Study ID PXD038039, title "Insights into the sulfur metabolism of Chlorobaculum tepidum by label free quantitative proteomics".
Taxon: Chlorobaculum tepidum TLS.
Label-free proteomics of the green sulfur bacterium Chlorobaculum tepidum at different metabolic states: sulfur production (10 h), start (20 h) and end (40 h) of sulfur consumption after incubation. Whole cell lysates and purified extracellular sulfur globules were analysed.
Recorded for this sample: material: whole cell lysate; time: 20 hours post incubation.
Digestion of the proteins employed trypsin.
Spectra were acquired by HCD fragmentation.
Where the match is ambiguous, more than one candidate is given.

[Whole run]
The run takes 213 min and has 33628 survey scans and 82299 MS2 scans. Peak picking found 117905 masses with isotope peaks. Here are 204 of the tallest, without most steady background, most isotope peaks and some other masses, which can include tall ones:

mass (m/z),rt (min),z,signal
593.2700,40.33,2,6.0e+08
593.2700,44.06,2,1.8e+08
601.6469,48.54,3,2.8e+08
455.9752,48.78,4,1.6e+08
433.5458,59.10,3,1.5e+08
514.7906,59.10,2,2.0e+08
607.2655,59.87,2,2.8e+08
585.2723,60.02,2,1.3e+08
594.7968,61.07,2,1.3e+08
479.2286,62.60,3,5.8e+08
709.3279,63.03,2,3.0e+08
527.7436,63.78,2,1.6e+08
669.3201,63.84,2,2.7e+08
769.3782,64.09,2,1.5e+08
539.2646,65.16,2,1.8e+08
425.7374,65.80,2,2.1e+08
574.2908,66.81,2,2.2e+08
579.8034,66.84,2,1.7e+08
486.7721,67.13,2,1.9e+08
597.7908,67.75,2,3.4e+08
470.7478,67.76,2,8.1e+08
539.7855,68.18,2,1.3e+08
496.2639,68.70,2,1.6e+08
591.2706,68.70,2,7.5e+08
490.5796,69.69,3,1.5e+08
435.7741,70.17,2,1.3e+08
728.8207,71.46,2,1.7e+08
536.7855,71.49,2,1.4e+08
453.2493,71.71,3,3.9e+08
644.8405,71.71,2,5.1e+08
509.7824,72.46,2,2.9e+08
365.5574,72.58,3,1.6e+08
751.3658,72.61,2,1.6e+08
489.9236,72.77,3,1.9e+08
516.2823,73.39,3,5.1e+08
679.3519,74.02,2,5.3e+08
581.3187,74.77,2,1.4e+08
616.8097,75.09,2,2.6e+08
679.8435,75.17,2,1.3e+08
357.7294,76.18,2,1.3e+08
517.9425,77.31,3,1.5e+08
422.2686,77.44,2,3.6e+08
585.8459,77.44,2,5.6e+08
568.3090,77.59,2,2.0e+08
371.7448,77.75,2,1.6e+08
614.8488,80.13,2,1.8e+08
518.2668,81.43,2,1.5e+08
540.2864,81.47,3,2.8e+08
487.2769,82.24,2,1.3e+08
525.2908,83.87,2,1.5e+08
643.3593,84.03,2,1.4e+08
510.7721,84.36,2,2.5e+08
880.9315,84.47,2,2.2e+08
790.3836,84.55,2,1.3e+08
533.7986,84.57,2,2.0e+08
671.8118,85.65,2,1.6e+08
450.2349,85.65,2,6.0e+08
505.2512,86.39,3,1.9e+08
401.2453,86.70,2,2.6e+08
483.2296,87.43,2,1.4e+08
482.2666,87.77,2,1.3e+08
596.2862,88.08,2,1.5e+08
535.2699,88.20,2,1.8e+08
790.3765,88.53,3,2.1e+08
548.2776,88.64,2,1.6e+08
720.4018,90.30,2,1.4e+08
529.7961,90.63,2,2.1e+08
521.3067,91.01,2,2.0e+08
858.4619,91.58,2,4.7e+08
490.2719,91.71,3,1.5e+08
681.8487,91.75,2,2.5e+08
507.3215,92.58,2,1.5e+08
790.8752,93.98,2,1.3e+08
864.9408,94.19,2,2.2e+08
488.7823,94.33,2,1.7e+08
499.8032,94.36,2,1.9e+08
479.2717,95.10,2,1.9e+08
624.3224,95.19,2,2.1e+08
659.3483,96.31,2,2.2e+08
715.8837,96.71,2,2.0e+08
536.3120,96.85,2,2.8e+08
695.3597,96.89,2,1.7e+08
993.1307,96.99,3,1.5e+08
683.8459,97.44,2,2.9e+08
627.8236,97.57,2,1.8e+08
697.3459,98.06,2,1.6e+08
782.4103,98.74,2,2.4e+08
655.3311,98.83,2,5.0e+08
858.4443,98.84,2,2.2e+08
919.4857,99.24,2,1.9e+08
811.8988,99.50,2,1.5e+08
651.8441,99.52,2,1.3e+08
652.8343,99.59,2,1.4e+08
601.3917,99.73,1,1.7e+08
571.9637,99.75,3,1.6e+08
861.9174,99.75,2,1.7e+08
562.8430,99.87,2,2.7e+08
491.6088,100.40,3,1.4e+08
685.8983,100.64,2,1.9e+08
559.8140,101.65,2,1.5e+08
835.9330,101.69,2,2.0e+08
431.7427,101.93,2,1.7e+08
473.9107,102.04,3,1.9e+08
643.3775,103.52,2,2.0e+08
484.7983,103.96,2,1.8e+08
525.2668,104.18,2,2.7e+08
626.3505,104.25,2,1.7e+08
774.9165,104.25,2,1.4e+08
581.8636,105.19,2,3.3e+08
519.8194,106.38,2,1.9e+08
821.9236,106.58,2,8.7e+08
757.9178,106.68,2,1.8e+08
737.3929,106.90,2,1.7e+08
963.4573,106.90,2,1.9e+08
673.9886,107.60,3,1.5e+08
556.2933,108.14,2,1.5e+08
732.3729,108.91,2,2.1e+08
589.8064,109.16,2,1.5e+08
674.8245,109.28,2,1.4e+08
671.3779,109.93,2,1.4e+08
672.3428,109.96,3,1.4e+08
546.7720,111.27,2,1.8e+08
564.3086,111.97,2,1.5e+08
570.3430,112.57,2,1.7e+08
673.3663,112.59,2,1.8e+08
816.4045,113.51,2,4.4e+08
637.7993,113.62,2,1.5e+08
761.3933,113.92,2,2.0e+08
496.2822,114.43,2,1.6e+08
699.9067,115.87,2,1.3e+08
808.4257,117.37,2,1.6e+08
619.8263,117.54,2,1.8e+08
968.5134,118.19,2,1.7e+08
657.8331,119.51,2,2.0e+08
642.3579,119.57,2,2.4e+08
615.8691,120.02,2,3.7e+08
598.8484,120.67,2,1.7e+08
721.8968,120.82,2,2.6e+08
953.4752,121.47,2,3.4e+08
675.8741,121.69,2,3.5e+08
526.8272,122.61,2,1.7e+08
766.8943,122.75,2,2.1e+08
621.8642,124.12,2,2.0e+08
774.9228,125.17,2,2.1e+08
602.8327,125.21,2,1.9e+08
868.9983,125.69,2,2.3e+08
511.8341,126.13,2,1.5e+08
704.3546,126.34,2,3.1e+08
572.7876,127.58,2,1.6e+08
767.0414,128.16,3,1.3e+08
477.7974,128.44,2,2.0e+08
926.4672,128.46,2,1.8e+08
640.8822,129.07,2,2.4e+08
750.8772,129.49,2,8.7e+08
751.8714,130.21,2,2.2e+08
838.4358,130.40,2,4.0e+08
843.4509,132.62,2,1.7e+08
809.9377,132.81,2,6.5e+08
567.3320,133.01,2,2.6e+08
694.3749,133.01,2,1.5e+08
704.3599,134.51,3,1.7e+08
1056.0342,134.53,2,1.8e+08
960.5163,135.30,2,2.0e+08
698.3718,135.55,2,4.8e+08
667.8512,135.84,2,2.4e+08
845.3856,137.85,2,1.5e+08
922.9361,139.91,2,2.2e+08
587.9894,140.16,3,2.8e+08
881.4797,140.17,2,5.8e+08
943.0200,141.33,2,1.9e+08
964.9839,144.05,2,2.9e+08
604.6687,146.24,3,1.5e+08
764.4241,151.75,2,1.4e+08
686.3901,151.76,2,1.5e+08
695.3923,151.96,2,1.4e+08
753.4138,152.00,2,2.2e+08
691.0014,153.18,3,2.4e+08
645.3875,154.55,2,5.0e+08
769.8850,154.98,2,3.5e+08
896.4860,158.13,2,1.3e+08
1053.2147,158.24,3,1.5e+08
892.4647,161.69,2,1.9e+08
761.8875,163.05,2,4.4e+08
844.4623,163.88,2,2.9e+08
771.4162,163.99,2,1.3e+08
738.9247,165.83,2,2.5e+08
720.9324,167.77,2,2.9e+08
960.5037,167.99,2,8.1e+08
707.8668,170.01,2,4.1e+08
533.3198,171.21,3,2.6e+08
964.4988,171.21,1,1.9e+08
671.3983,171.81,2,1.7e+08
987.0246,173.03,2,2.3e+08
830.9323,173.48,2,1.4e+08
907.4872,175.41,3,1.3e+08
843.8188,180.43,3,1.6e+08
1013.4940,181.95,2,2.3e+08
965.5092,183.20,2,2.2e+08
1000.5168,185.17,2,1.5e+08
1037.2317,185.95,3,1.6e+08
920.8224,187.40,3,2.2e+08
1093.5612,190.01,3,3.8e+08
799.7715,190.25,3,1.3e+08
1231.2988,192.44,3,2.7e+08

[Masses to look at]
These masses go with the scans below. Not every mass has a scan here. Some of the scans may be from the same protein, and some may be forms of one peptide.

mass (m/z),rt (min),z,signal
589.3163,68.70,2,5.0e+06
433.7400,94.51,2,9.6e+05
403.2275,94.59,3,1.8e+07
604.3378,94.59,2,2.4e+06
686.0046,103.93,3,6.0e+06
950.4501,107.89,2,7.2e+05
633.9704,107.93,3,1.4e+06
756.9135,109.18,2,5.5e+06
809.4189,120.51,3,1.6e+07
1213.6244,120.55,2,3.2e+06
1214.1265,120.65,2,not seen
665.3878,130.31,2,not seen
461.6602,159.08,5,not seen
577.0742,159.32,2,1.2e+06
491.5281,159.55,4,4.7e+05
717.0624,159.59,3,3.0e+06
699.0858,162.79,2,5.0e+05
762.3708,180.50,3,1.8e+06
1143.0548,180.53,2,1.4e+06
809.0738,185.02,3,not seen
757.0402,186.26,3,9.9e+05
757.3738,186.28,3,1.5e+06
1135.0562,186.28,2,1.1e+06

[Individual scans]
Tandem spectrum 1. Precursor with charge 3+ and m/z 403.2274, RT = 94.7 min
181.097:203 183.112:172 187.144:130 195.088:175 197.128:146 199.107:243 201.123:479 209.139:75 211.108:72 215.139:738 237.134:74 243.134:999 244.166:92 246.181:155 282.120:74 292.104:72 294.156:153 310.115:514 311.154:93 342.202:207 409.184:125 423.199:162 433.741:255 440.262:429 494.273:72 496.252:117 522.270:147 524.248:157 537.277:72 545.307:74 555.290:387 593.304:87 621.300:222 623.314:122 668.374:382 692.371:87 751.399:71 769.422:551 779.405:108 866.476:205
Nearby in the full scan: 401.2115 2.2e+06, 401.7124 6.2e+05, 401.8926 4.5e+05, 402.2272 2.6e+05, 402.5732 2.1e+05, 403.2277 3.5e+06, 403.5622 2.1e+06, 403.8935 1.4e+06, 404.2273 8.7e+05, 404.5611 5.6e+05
Fragment matches:
- 246.181: y2
- 440.262: y4
- 555.290: y5
- 668.374: y6
- 769.422: y7
- 866.476: y8
- 433.741: y8++
- 243.134: b2
- 342.202: b3
- 537.277: y5-H2O
- 215.139: a2
- 181.097: internal PT-H2O
- 195.088: internal GH
- 197.128: internal VP
- 199.107: internal PT
- 209.139: internal HV-CO
- 237.134: internal HV
- 294.156: internal GHV
- 310.115: internal DGH
- 409.184: internal DGHV
- 423.199: internal LDGH
- 621.300: internal PTLDGH
Suggested sequence: IEVPTLDGHVK
Est. probability: 0.99
Source protein: Chaperone protein DnaJ (dnaJ, Q8KCD8)

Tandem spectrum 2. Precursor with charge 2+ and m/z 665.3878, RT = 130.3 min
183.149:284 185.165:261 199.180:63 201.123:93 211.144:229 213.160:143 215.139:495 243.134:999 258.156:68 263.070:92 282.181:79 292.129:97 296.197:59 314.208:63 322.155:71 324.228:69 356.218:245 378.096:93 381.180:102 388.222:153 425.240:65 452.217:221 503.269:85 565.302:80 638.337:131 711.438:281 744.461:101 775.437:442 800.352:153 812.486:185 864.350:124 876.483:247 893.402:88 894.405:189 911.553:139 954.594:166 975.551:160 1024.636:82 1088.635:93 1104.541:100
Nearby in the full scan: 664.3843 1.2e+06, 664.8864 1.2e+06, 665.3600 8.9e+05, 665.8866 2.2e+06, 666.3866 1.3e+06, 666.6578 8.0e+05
Fragment matches:
- 744.461: y7
- 215.139: b2
Suggested sequence: LTLEEIAKGVEK
Est. probability: 0.35
Source protein: Chaperone protein DnaJ (dnaJ, Q8KCD8), if the peptide is right
Apparently also in the isolation window: IEIVTPLIAM(+15.99)SK (2+), giving b2 243.134, b3 356.218, y3 381.180, y4 452.217, y5 565.302, y7 775.437, y8 876.483, y9 975.551, y10 1088.635

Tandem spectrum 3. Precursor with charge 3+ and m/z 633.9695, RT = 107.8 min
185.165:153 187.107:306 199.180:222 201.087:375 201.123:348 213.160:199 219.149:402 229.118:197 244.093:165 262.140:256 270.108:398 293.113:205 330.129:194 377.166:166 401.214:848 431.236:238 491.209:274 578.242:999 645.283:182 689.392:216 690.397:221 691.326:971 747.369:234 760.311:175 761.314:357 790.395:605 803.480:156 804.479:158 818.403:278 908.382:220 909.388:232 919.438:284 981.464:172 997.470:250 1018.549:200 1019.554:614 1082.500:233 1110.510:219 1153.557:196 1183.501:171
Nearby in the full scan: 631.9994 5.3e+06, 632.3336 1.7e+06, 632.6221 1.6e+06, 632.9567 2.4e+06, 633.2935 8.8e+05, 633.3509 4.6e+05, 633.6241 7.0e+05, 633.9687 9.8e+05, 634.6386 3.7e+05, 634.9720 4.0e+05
Fragment matches:
- 262.140: y2
- 377.166: y3
- 491.209: y4
- 578.242: y5
- 691.326: y6
- 790.395: y7
- 919.438: y8
- 1082.500: y9
- 747.369: b6
- 818.403: b7
- 981.464: b8
- 1110.510: b9
Suggested sequence: FKEVNEAYEVLSNDDK
Est. probability: 0.99
Source protein: Chaperone protein DnaJ (dnaJ, Q8KCD8)

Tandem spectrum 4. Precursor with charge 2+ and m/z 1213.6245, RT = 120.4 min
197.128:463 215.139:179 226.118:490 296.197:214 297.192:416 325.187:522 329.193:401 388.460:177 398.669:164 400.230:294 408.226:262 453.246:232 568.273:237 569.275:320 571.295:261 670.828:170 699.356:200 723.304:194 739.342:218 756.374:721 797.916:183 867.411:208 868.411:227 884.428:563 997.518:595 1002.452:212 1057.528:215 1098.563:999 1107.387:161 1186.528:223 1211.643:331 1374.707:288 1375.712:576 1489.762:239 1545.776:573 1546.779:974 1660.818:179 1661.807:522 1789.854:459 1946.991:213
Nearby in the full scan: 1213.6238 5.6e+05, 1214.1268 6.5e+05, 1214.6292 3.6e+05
Fragment matches:
- 329.193: y3
- 400.230: y4
- 571.295: y6
- 699.356: y7
- 756.374: y8
- 884.428: y9
- 997.518: y10
- 1098.563: y11
- 1211.643: y12
- 1374.707: y13
- 1545.776: y15
- 1660.818: y16
- 215.139: b2
- 739.342: y8-NH3
- 867.411: y9-NH3
- 197.128: b2-H2O
- 296.197: b3-H2O
- 226.118: internal PAG
- 325.187: internal VPAG
- 453.246: internal PAGVQ
- 568.273: internal PAGVQD
- 868.411: y9-NH3 M+1
- 1546.779: y15 M+1
Suggested sequence: ITVPAGVQDGNYLTLQGQGNAGPR
Est. probability: 0.99
Source protein: Chaperone protein DnaJ (dnaJ, Q8KCD8)

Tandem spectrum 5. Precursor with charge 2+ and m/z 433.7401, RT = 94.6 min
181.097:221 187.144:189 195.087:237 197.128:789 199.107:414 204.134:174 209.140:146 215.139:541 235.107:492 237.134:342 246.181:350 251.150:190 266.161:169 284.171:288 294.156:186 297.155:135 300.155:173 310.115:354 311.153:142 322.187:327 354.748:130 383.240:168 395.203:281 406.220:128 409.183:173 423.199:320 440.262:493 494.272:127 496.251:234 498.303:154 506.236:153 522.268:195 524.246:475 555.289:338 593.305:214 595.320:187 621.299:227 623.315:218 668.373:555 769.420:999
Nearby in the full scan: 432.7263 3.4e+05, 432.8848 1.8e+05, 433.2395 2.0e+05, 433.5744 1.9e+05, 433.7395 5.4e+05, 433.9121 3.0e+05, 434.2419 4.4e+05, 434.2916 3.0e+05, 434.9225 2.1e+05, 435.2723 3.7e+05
Against scan 1, the neutral mass is about 341.19 Da lighter. The peaks in common include that scan's y2, y4, y5, y6 and y7.
Fragment matches:
- 246.181: y2
- 383.240: y3
- 440.262: y4
- 555.289: y5
- 668.373: y6
- 769.420: y7
- 199.107: b2
- 621.299: b6
- 311.153: b6++
- 181.097: b2-H2O
- 593.305: a6
- 294.156: internal GHV
- 310.115: internal DGH
- 409.183: internal DGHV
- 423.199: internal LDGH
Suggested sequence: PTLDGHVK
Est. probability: 0.99
Source protein: Chaperone protein DnaJ (dnaJ, Q8KCD8)

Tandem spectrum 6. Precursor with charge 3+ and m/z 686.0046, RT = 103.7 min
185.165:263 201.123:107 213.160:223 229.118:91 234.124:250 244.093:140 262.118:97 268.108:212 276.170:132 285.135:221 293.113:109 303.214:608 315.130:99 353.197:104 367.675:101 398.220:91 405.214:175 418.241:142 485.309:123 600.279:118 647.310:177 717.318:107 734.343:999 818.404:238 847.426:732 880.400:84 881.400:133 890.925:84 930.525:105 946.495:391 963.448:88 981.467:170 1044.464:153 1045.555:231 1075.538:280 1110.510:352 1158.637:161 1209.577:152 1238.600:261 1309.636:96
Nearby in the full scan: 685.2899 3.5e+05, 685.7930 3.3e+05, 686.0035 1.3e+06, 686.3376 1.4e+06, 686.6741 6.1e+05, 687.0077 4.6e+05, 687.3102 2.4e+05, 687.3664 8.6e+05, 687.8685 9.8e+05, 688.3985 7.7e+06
Compared with scan 3, this peptide measures about 156.11 Da heavier. Recurring here: that scan's b7, b8 and b9. Moved by the same mass: scan 3's y2 to 418.241 (y3 here), y4 to 647.310 (y5 here), y5 to 734.343 (y6 here), y6 to 847.426 (y7 here), y7 to 946.495 (y8 here).
Fragment matches:
- 303.214: y2
- 418.241: y3
- 647.310: y5
- 734.343: y6
- 367.675: y6++
- 847.426: y7
- 946.495: y8
- 1075.538: y9
- 1238.600: y10
- 1309.636: y11
- 890.925: y15++
- 276.170: b2
- 405.214: b3
- 818.404: b7
- 981.467: b8
- 1110.510: b9
- 1209.577: b10
- 717.318: y6-NH3
- 963.448: b8-H2O
- 185.165: internal VL-CO
- 201.123: internal LS
- 213.160: internal VL
- 229.118: internal EV
- 244.093: internal NE
- 293.113: internal YE
- 315.130: internal NEA
Suggested sequence: FKEVNEAYEVLSNDDKR
Est. probability: 0.99
Source protein: Chaperone protein DnaJ (dnaJ, Q8KCD8)

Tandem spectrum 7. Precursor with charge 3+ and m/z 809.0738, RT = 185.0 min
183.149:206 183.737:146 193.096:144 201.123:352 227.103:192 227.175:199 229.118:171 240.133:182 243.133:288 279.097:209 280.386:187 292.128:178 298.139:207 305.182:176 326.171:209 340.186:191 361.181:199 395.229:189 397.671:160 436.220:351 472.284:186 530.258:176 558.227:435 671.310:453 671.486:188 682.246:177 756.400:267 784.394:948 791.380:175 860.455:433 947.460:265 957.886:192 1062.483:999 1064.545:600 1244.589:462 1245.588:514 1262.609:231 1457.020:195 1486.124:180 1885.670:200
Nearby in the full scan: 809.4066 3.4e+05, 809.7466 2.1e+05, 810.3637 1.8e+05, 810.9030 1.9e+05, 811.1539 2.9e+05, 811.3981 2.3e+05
Fragment matches:
- 305.182: y3
- 436.220: y4
- 860.455: y8
- 1064.545: y10
- 558.227: b5
- 671.310: b6
- 784.394: b7
- 947.460: b8
- 1062.483: b9
- 1262.609: b11
- 1244.589: b11-H2O
- 756.400: a7
- 201.123: internal LS
- 227.175: internal II
- 229.118: internal DI
- 279.097: internal YD
- 326.171: internal PDL
- 1245.588: b11-H2O M+1
Suggested sequence: RNGDDIIYDLSVGFPDLVMGTK
Est. probability: 0.90
Source protein: Chaperone protein DnaJ (dnaJ, Q8KCD8)

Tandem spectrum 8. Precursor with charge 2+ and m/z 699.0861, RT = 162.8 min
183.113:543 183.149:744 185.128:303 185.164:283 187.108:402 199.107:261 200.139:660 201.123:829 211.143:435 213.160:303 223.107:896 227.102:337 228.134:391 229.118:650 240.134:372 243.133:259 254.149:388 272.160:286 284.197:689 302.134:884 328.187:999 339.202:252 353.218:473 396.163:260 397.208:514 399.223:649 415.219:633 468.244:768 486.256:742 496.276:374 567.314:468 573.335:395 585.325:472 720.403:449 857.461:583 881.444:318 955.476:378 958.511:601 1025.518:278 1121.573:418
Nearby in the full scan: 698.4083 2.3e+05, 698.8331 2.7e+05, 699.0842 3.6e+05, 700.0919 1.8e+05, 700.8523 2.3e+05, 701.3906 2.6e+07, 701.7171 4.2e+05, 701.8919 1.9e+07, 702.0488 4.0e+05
Fragment matches: none made
Suggested sequence: no peptide assigned

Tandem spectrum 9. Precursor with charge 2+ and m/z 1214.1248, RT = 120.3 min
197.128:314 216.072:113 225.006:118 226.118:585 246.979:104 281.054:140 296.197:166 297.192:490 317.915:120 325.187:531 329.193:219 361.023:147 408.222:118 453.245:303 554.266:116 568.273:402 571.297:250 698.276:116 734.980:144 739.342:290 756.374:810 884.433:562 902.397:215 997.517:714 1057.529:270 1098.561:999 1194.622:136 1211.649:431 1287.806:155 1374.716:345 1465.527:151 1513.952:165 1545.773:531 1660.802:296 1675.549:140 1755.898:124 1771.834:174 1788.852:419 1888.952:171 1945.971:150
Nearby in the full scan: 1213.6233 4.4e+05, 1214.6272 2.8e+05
Fragment matches:
- 329.193: y3
- 571.297: y6
- 756.374: y8
- 884.433: y9
- 997.517: y10
- 1098.561: y11
- 1211.649: y12
- 1374.716: y13
- 1545.773: y15
- 1660.802: y16
- 1788.852: y17
- 554.266: y6-NH3
- 739.342: y8-NH3
- 1194.622: y12-NH3
- 1771.834: y17-NH3
- 197.128: b2-H2O
- 296.197: b3-H2O
- 226.118: internal PAG
- 325.187: internal VPAG
- 453.245: internal PAGVQ
- 568.273: internal PAGVQD
Suggested sequence: ITVPAGVQDGNYLTLQGQGNAGPR isolated at M+1
Est. probability: 0.90
Source protein: Chaperone protein DnaJ (dnaJ, Q8KCD8)

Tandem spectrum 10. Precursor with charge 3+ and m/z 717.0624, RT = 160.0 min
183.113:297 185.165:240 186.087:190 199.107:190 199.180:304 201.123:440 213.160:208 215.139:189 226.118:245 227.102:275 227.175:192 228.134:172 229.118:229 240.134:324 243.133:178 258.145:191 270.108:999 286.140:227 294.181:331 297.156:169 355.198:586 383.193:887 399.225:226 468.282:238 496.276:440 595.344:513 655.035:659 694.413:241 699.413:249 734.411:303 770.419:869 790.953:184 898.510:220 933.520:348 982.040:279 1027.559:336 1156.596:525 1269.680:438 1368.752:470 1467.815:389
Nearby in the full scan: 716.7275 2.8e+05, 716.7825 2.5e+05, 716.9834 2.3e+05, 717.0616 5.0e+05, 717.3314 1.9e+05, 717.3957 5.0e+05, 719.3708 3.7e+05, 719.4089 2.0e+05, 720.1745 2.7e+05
Fragment matches:
- 294.181: y2
- 770.419: y6
- 898.510: y7
- 1027.559: y8
- 1156.596: y9
- 1269.680: y10
- 1368.752: y11
- 1467.815: y12
- 734.411: y12++
- 790.953: y13++
- 933.520: y16++
- 982.040: y17++
- 655.035: y17+++
- 186.087: b3
- 226.118: internal GAP
- 270.108: internal PGD
- 286.140: internal GDL
- 355.198: internal EKP
- 383.193: internal PGDL
- 399.225: internal GDLI
- 496.276: internal PGDLI
- 595.344: internal PGDLIV
Suggested sequence: GGAPGDLIVVIEEKPHELFK isolated at M+1
Est. probability: 0.99
Source protein: Chaperone protein DnaJ (dnaJ, Q8KCD8)

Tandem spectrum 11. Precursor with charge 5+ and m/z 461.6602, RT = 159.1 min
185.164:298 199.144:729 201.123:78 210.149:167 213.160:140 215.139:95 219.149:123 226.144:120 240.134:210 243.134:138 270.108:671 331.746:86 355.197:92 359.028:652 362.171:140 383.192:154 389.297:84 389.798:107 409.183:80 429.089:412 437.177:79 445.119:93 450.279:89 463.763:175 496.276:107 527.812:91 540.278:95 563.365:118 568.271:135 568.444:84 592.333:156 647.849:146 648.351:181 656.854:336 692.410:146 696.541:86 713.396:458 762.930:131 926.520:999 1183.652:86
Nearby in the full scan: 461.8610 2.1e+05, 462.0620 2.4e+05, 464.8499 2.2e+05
Fragment matches:
- 450.279: y3
- 563.365: y4
- 692.410: y5
- 926.520: y7
- 463.763: y7++
- 527.812: y8++
- 1183.652: y9
- 592.333: y9++
- 656.854: y10++
- 713.396: y11++
- 762.930: y12++
- 568.271: b7
- 647.849: y10-H2O++
- 437.177: b6-H2O
- 540.278: a7
- 270.108: internal PGD
- 355.197: internal EKP
- 383.192: internal PGDL
- 496.276: internal PGDLI
- 648.351: y10-H2O++ M+1
Suggested sequence: GGAPGDLIVVIEEKPHELFKR
Est. probability: 0.99
Source protein: Chaperone protein DnaJ (dnaJ, Q8KCD8)

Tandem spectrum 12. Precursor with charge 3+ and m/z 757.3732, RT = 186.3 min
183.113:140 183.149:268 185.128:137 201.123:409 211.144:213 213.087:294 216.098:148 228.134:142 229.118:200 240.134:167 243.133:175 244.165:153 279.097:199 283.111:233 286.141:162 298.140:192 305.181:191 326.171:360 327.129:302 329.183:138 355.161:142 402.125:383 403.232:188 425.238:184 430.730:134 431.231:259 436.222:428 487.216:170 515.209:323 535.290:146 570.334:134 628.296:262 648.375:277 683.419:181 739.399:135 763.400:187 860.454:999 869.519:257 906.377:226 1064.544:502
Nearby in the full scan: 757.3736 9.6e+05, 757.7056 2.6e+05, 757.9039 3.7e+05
Fragment matches:
- 305.181: y3
- 436.222: y4
- 535.290: y5
- 648.375: y6
- 763.400: y7
- 860.454: y8
- 430.730: y8++
- 1064.544: y10
- 402.125: b4
- 515.209: b5
- 628.296: b6
- 906.377: b8
- 487.216: a5
- 183.113: internal LS-H2O
- 201.123: internal LS
- 213.087: internal PD
- 229.118: internal DI
- 279.097: internal YD
- 326.171: internal PDL
- 425.238: internal PDLV
- 431.231: y8++ M+1
Suggested sequence: NGDDIIYDLSVGFPDLVMGTK isolated at M+1
Est. probability: 0.99
Source protein: Chaperone protein DnaJ (dnaJ, Q8KCD8)

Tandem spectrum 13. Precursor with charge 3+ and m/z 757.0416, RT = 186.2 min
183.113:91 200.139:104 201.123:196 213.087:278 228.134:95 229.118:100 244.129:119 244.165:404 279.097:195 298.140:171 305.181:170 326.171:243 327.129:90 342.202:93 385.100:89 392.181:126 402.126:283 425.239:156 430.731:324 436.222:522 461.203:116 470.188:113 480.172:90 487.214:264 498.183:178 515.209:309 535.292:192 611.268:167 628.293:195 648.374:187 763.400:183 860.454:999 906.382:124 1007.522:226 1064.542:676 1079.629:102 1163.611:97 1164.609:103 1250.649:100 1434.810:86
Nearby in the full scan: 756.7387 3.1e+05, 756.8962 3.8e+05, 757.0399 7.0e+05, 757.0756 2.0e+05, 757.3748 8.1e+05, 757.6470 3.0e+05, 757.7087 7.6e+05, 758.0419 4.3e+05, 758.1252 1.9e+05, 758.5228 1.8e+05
Compared with scan 7, the neutral mass is about 156.10 Da lighter. Recurring here: that scan's y3, y4, y8 and y10. Shifted by that mass: that scan's b5 to 402.126 (b4 here), b6 to 515.209 (b5 here), b7 to 628.293 (b6 here), b9 to 906.382 (b8 here).
Fragment matches:
- 305.181: y3
- 436.222: y4
- 535.292: y5
- 648.374: y6
- 763.400: y7
- 860.454: y8
- 430.731: y8++
- 1007.522: y9
- 1064.542: y10
- 1163.611: y11
- 1250.649: y12
- 402.126: b4
- 515.209: b5
- 628.293: b6
- 906.382: b8
- 385.100: b4-NH3
- 498.183: b5-NH3
- 611.268: b6-NH3
- 487.214: a5
- 183.113: internal LS-H2O
- 201.123: internal LS
- 213.087: internal PD
- 229.118: internal DI
- 244.129: internal SVG
- 279.097: internal YD
- 326.171: internal PDL
- 342.202: internal DII
- 392.181: internal IYD
- 425.239: internal PDLV
- 1164.609: y11 M+1
Suggested sequence: NGDDIIYDLSVGFPDLVMGTK
Est. probability: 0.99
Source protein: Chaperone protein DnaJ (dnaJ, Q8KCD8)

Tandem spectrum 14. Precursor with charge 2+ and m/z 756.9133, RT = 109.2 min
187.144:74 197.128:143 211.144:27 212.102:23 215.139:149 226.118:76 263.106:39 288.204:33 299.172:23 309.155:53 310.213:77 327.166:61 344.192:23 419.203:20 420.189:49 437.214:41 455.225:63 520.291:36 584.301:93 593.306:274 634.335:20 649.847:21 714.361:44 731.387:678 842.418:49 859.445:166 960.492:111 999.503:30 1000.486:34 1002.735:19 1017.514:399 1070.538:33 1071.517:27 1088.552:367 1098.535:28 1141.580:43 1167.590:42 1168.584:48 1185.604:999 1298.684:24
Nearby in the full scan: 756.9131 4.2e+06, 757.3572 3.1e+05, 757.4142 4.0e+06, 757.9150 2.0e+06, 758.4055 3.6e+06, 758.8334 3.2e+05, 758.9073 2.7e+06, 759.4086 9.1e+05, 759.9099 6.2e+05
Fragment matches:
- 288.204: y2
- 520.291: y4
- 634.335: y5
- 731.387: y6
- 859.445: y7
- 960.492: y8
- 1017.514: y9
- 1088.552: y10
- 1185.604: y11
- 593.306: y11++
- 1298.684: y12
- 649.847: y12++
- 215.139: b2
- 714.361: y6-NH3
- 842.418: y7-NH3
- 999.503: y9-H2O
- 1000.486: y9-NH3
- 1070.538: y10-H2O
- 1071.517: y10-NH3
- 1167.590: y11-H2O
- 1168.584: y11-NH3
- 584.301: y11-H2O++
- 197.128: b2-H2O
- 310.213: b3-H2O
- 187.144: a2
- 211.144: internal IP
- 212.102: internal PN
- 226.118: internal QP
- 309.155: internal TQP-H2O
- 327.166: internal TQP
- 455.225: internal PAGTQ
Suggested sequence: LTIPAGTQPNTMLR
Est. probability: 0.99
Source protein: Chaperone protein DnaJ (dnaJ, Q8KCD8)

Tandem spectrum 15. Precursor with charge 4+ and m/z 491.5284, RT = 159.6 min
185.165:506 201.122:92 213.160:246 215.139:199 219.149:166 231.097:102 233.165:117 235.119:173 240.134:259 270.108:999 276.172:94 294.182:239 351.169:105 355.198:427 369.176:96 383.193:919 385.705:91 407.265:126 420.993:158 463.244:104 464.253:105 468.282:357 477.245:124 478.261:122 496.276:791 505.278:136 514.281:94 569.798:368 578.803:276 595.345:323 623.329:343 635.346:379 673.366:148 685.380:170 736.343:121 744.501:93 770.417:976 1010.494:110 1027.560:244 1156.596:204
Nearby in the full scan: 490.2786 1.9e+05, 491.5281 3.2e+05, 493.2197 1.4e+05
Fragment matches:
- 294.182: y2
- 407.265: y3
- 673.366: y5
- 770.417: y6
- 1027.560: y8
- 514.281: y8++
- 1156.596: y9
- 578.803: y9++
- 635.346: y10++
- 270.108: b3
- 383.193: b4
- 496.276: b5
- 595.345: b6
- 276.172: y2-H2O
- 505.278: y8-H2O++
- 569.798: y9-H2O++
- 478.261: b5-H2O
- 355.198: a4
- 468.282: a5
- 185.165: internal IV-CO
- 213.160: internal IV
- 235.119: internal PH
- 477.245: internal PHEL
Suggested sequence: PGDLIVVIEEKPHELFK
Est. probability: 0.99
Source protein: Chaperone protein DnaJ (dnaJ, Q8KCD8)

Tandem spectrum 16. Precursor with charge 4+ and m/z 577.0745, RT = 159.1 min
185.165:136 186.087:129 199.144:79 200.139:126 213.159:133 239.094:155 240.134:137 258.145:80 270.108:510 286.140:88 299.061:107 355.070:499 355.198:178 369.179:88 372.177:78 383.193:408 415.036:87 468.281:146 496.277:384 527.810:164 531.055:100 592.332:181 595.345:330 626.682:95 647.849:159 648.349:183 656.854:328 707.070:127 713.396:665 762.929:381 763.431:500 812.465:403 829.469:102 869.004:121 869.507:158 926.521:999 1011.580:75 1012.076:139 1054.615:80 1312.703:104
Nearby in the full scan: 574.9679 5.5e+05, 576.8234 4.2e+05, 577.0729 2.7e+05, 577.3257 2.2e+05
Fragment matches:
- 829.469: y6
- 926.521: y7
- 1054.615: y8
- 527.810: y8++
- 592.332: y9++
- 1312.703: y10
- 656.854: y10++
- 713.396: y11++
- 762.929: y12++
- 812.465: y13++
- 869.004: y14++
- 1011.580: y17++
- 707.070: y18+++
- 186.087: b3
- 647.849: y10-H2O++
- 185.165: internal IV-CO
- 199.144: internal VV
- 213.159: internal IV
- 240.134: internal EK-H2O
- 258.145: internal EK
- 270.108: internal PGD
- 286.140: internal GDL
- 355.198: internal EKP
- 372.177: internal IEE
- 383.193: internal PGDL
- 496.277: internal PGDLI
- 595.345: internal PGDLIV
- 648.349: y10-H2O++ M+1
- 763.431: y12++ M+1
- 869.507: y14++ M+1
- 1012.076: y17++ M+1
Suggested sequence: GGAPGDLIVVIEEKPHELFKR isolated at M+1
Est. probability: 0.99
Source protein: Chaperone protein DnaJ (dnaJ, Q8KCD8)

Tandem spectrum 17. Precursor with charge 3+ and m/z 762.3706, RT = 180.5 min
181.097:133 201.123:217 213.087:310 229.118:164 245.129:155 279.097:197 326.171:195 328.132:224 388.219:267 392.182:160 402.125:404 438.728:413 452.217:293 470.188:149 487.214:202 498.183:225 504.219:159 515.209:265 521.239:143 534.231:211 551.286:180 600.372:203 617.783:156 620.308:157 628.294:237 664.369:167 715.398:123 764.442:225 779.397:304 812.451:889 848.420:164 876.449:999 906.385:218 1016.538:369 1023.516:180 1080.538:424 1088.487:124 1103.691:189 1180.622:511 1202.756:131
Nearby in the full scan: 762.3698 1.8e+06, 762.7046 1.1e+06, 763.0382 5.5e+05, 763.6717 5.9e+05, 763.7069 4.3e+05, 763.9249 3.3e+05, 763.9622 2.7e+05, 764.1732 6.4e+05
Relative to scan 13, the neutral mass is about 15.99 Da heavier. The peaks in common include scan 13's b4, b5, b6 and b8. Shifted by that mass: that scan's y4 to 452.217, y5 to 551.286, y6 to 664.369, y7 to 779.397, y8 to 876.449.
Fragment matches:
- 452.217: y4
- 551.286: y5
- 664.369: y6
- 779.397: y7
- 876.449: y8
- 438.728: y8++
- 1023.516: y9
- 1080.538: y10
- 402.125: b4
- 515.209: b5
- 628.294: b6
- 906.385: b8
- 388.219: y4-CH4SO
- 600.372: y6-CH4SO
- 715.398: y7-CH4SO
- 812.451: y8-CH4SO
- 1016.538: y10-CH4SO
- 498.183: b5-NH3
- 1088.487: b10-H2O
- 487.214: a5
- 201.123: internal LS
- 213.087: internal PD
- 229.118: internal DI
- 245.129: internal FP
- 279.097: internal YD
- 326.171: internal PDL
- 392.182: internal IYD
Suggested sequence: NGDDIIYDLSVGFPDLVM(+15.99)GTK
Est. probability: 0.99
Source protein: Chaperone protein DnaJ (dnaJ, Q8KCD8)

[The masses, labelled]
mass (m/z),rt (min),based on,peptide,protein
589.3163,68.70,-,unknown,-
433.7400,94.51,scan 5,PTLDGHVK,dnaJ
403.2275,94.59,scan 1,IEVPTLDGHVK,dnaJ
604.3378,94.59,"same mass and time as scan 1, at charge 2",IEVPTLDGHVK,dnaJ
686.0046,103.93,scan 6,FKEVNEAYEVLSNDDKR,dnaJ
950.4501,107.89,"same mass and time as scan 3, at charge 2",FKEVNEAYEVLSNDDK,dnaJ
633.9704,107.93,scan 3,FKEVNEAYEVLSNDDK,dnaJ
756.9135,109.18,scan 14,LTIPAGTQPNTMLR,dnaJ
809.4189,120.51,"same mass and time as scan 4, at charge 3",ITVPAGVQDGNYLTLQGQGNAGPR,dnaJ
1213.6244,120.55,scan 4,ITVPAGVQDGNYLTLQGQGNAGPR,dnaJ
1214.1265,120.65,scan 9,ITVPAGVQDGNYLTLQGQGNAGPR isolated at M+1,dnaJ
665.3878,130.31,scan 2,LTLEEIAKGVEK (only a guess),"dnaJ, if the peptide is right"
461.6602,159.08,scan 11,GGAPGDLIVVIEEKPHELFKR,dnaJ
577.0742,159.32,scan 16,GGAPGDLIVVIEEKPHELFKR isolated at M+1,dnaJ
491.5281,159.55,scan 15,PGDLIVVIEEKPHELFK,dnaJ
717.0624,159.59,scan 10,GGAPGDLIVVIEEKPHELFK isolated at M+1,dnaJ
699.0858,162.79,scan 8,unknown,-
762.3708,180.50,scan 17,NGDDIIYDLSVGFPDLVM(+15.99)GTK,dnaJ
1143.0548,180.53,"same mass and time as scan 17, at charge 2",NGDDIIYDLSVGFPDLVM(+15.99)GTK,dnaJ
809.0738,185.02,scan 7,RNGDDIIYDLSVGFPDLVMGTK,dnaJ
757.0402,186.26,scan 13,NGDDIIYDLSVGFPDLVMGTK,dnaJ
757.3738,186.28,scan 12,NGDDIIYDLSVGFPDLVMGTK isolated at M+1,dnaJ
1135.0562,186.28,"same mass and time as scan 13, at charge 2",NGDDIIYDLSVGFPDLVMGTK,dnaJ

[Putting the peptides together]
- Scans 1, 3, 4, 5, 6, 7, 9, 10, 11, 12, 13, 14, 15, 16 and 17: 11 peptides of Chaperone protein DnaJ (dnaJ, Q8KCD8). These scans cover residues 46-62 and 245-335 of its 403 residues. Scan 2 may belong here too.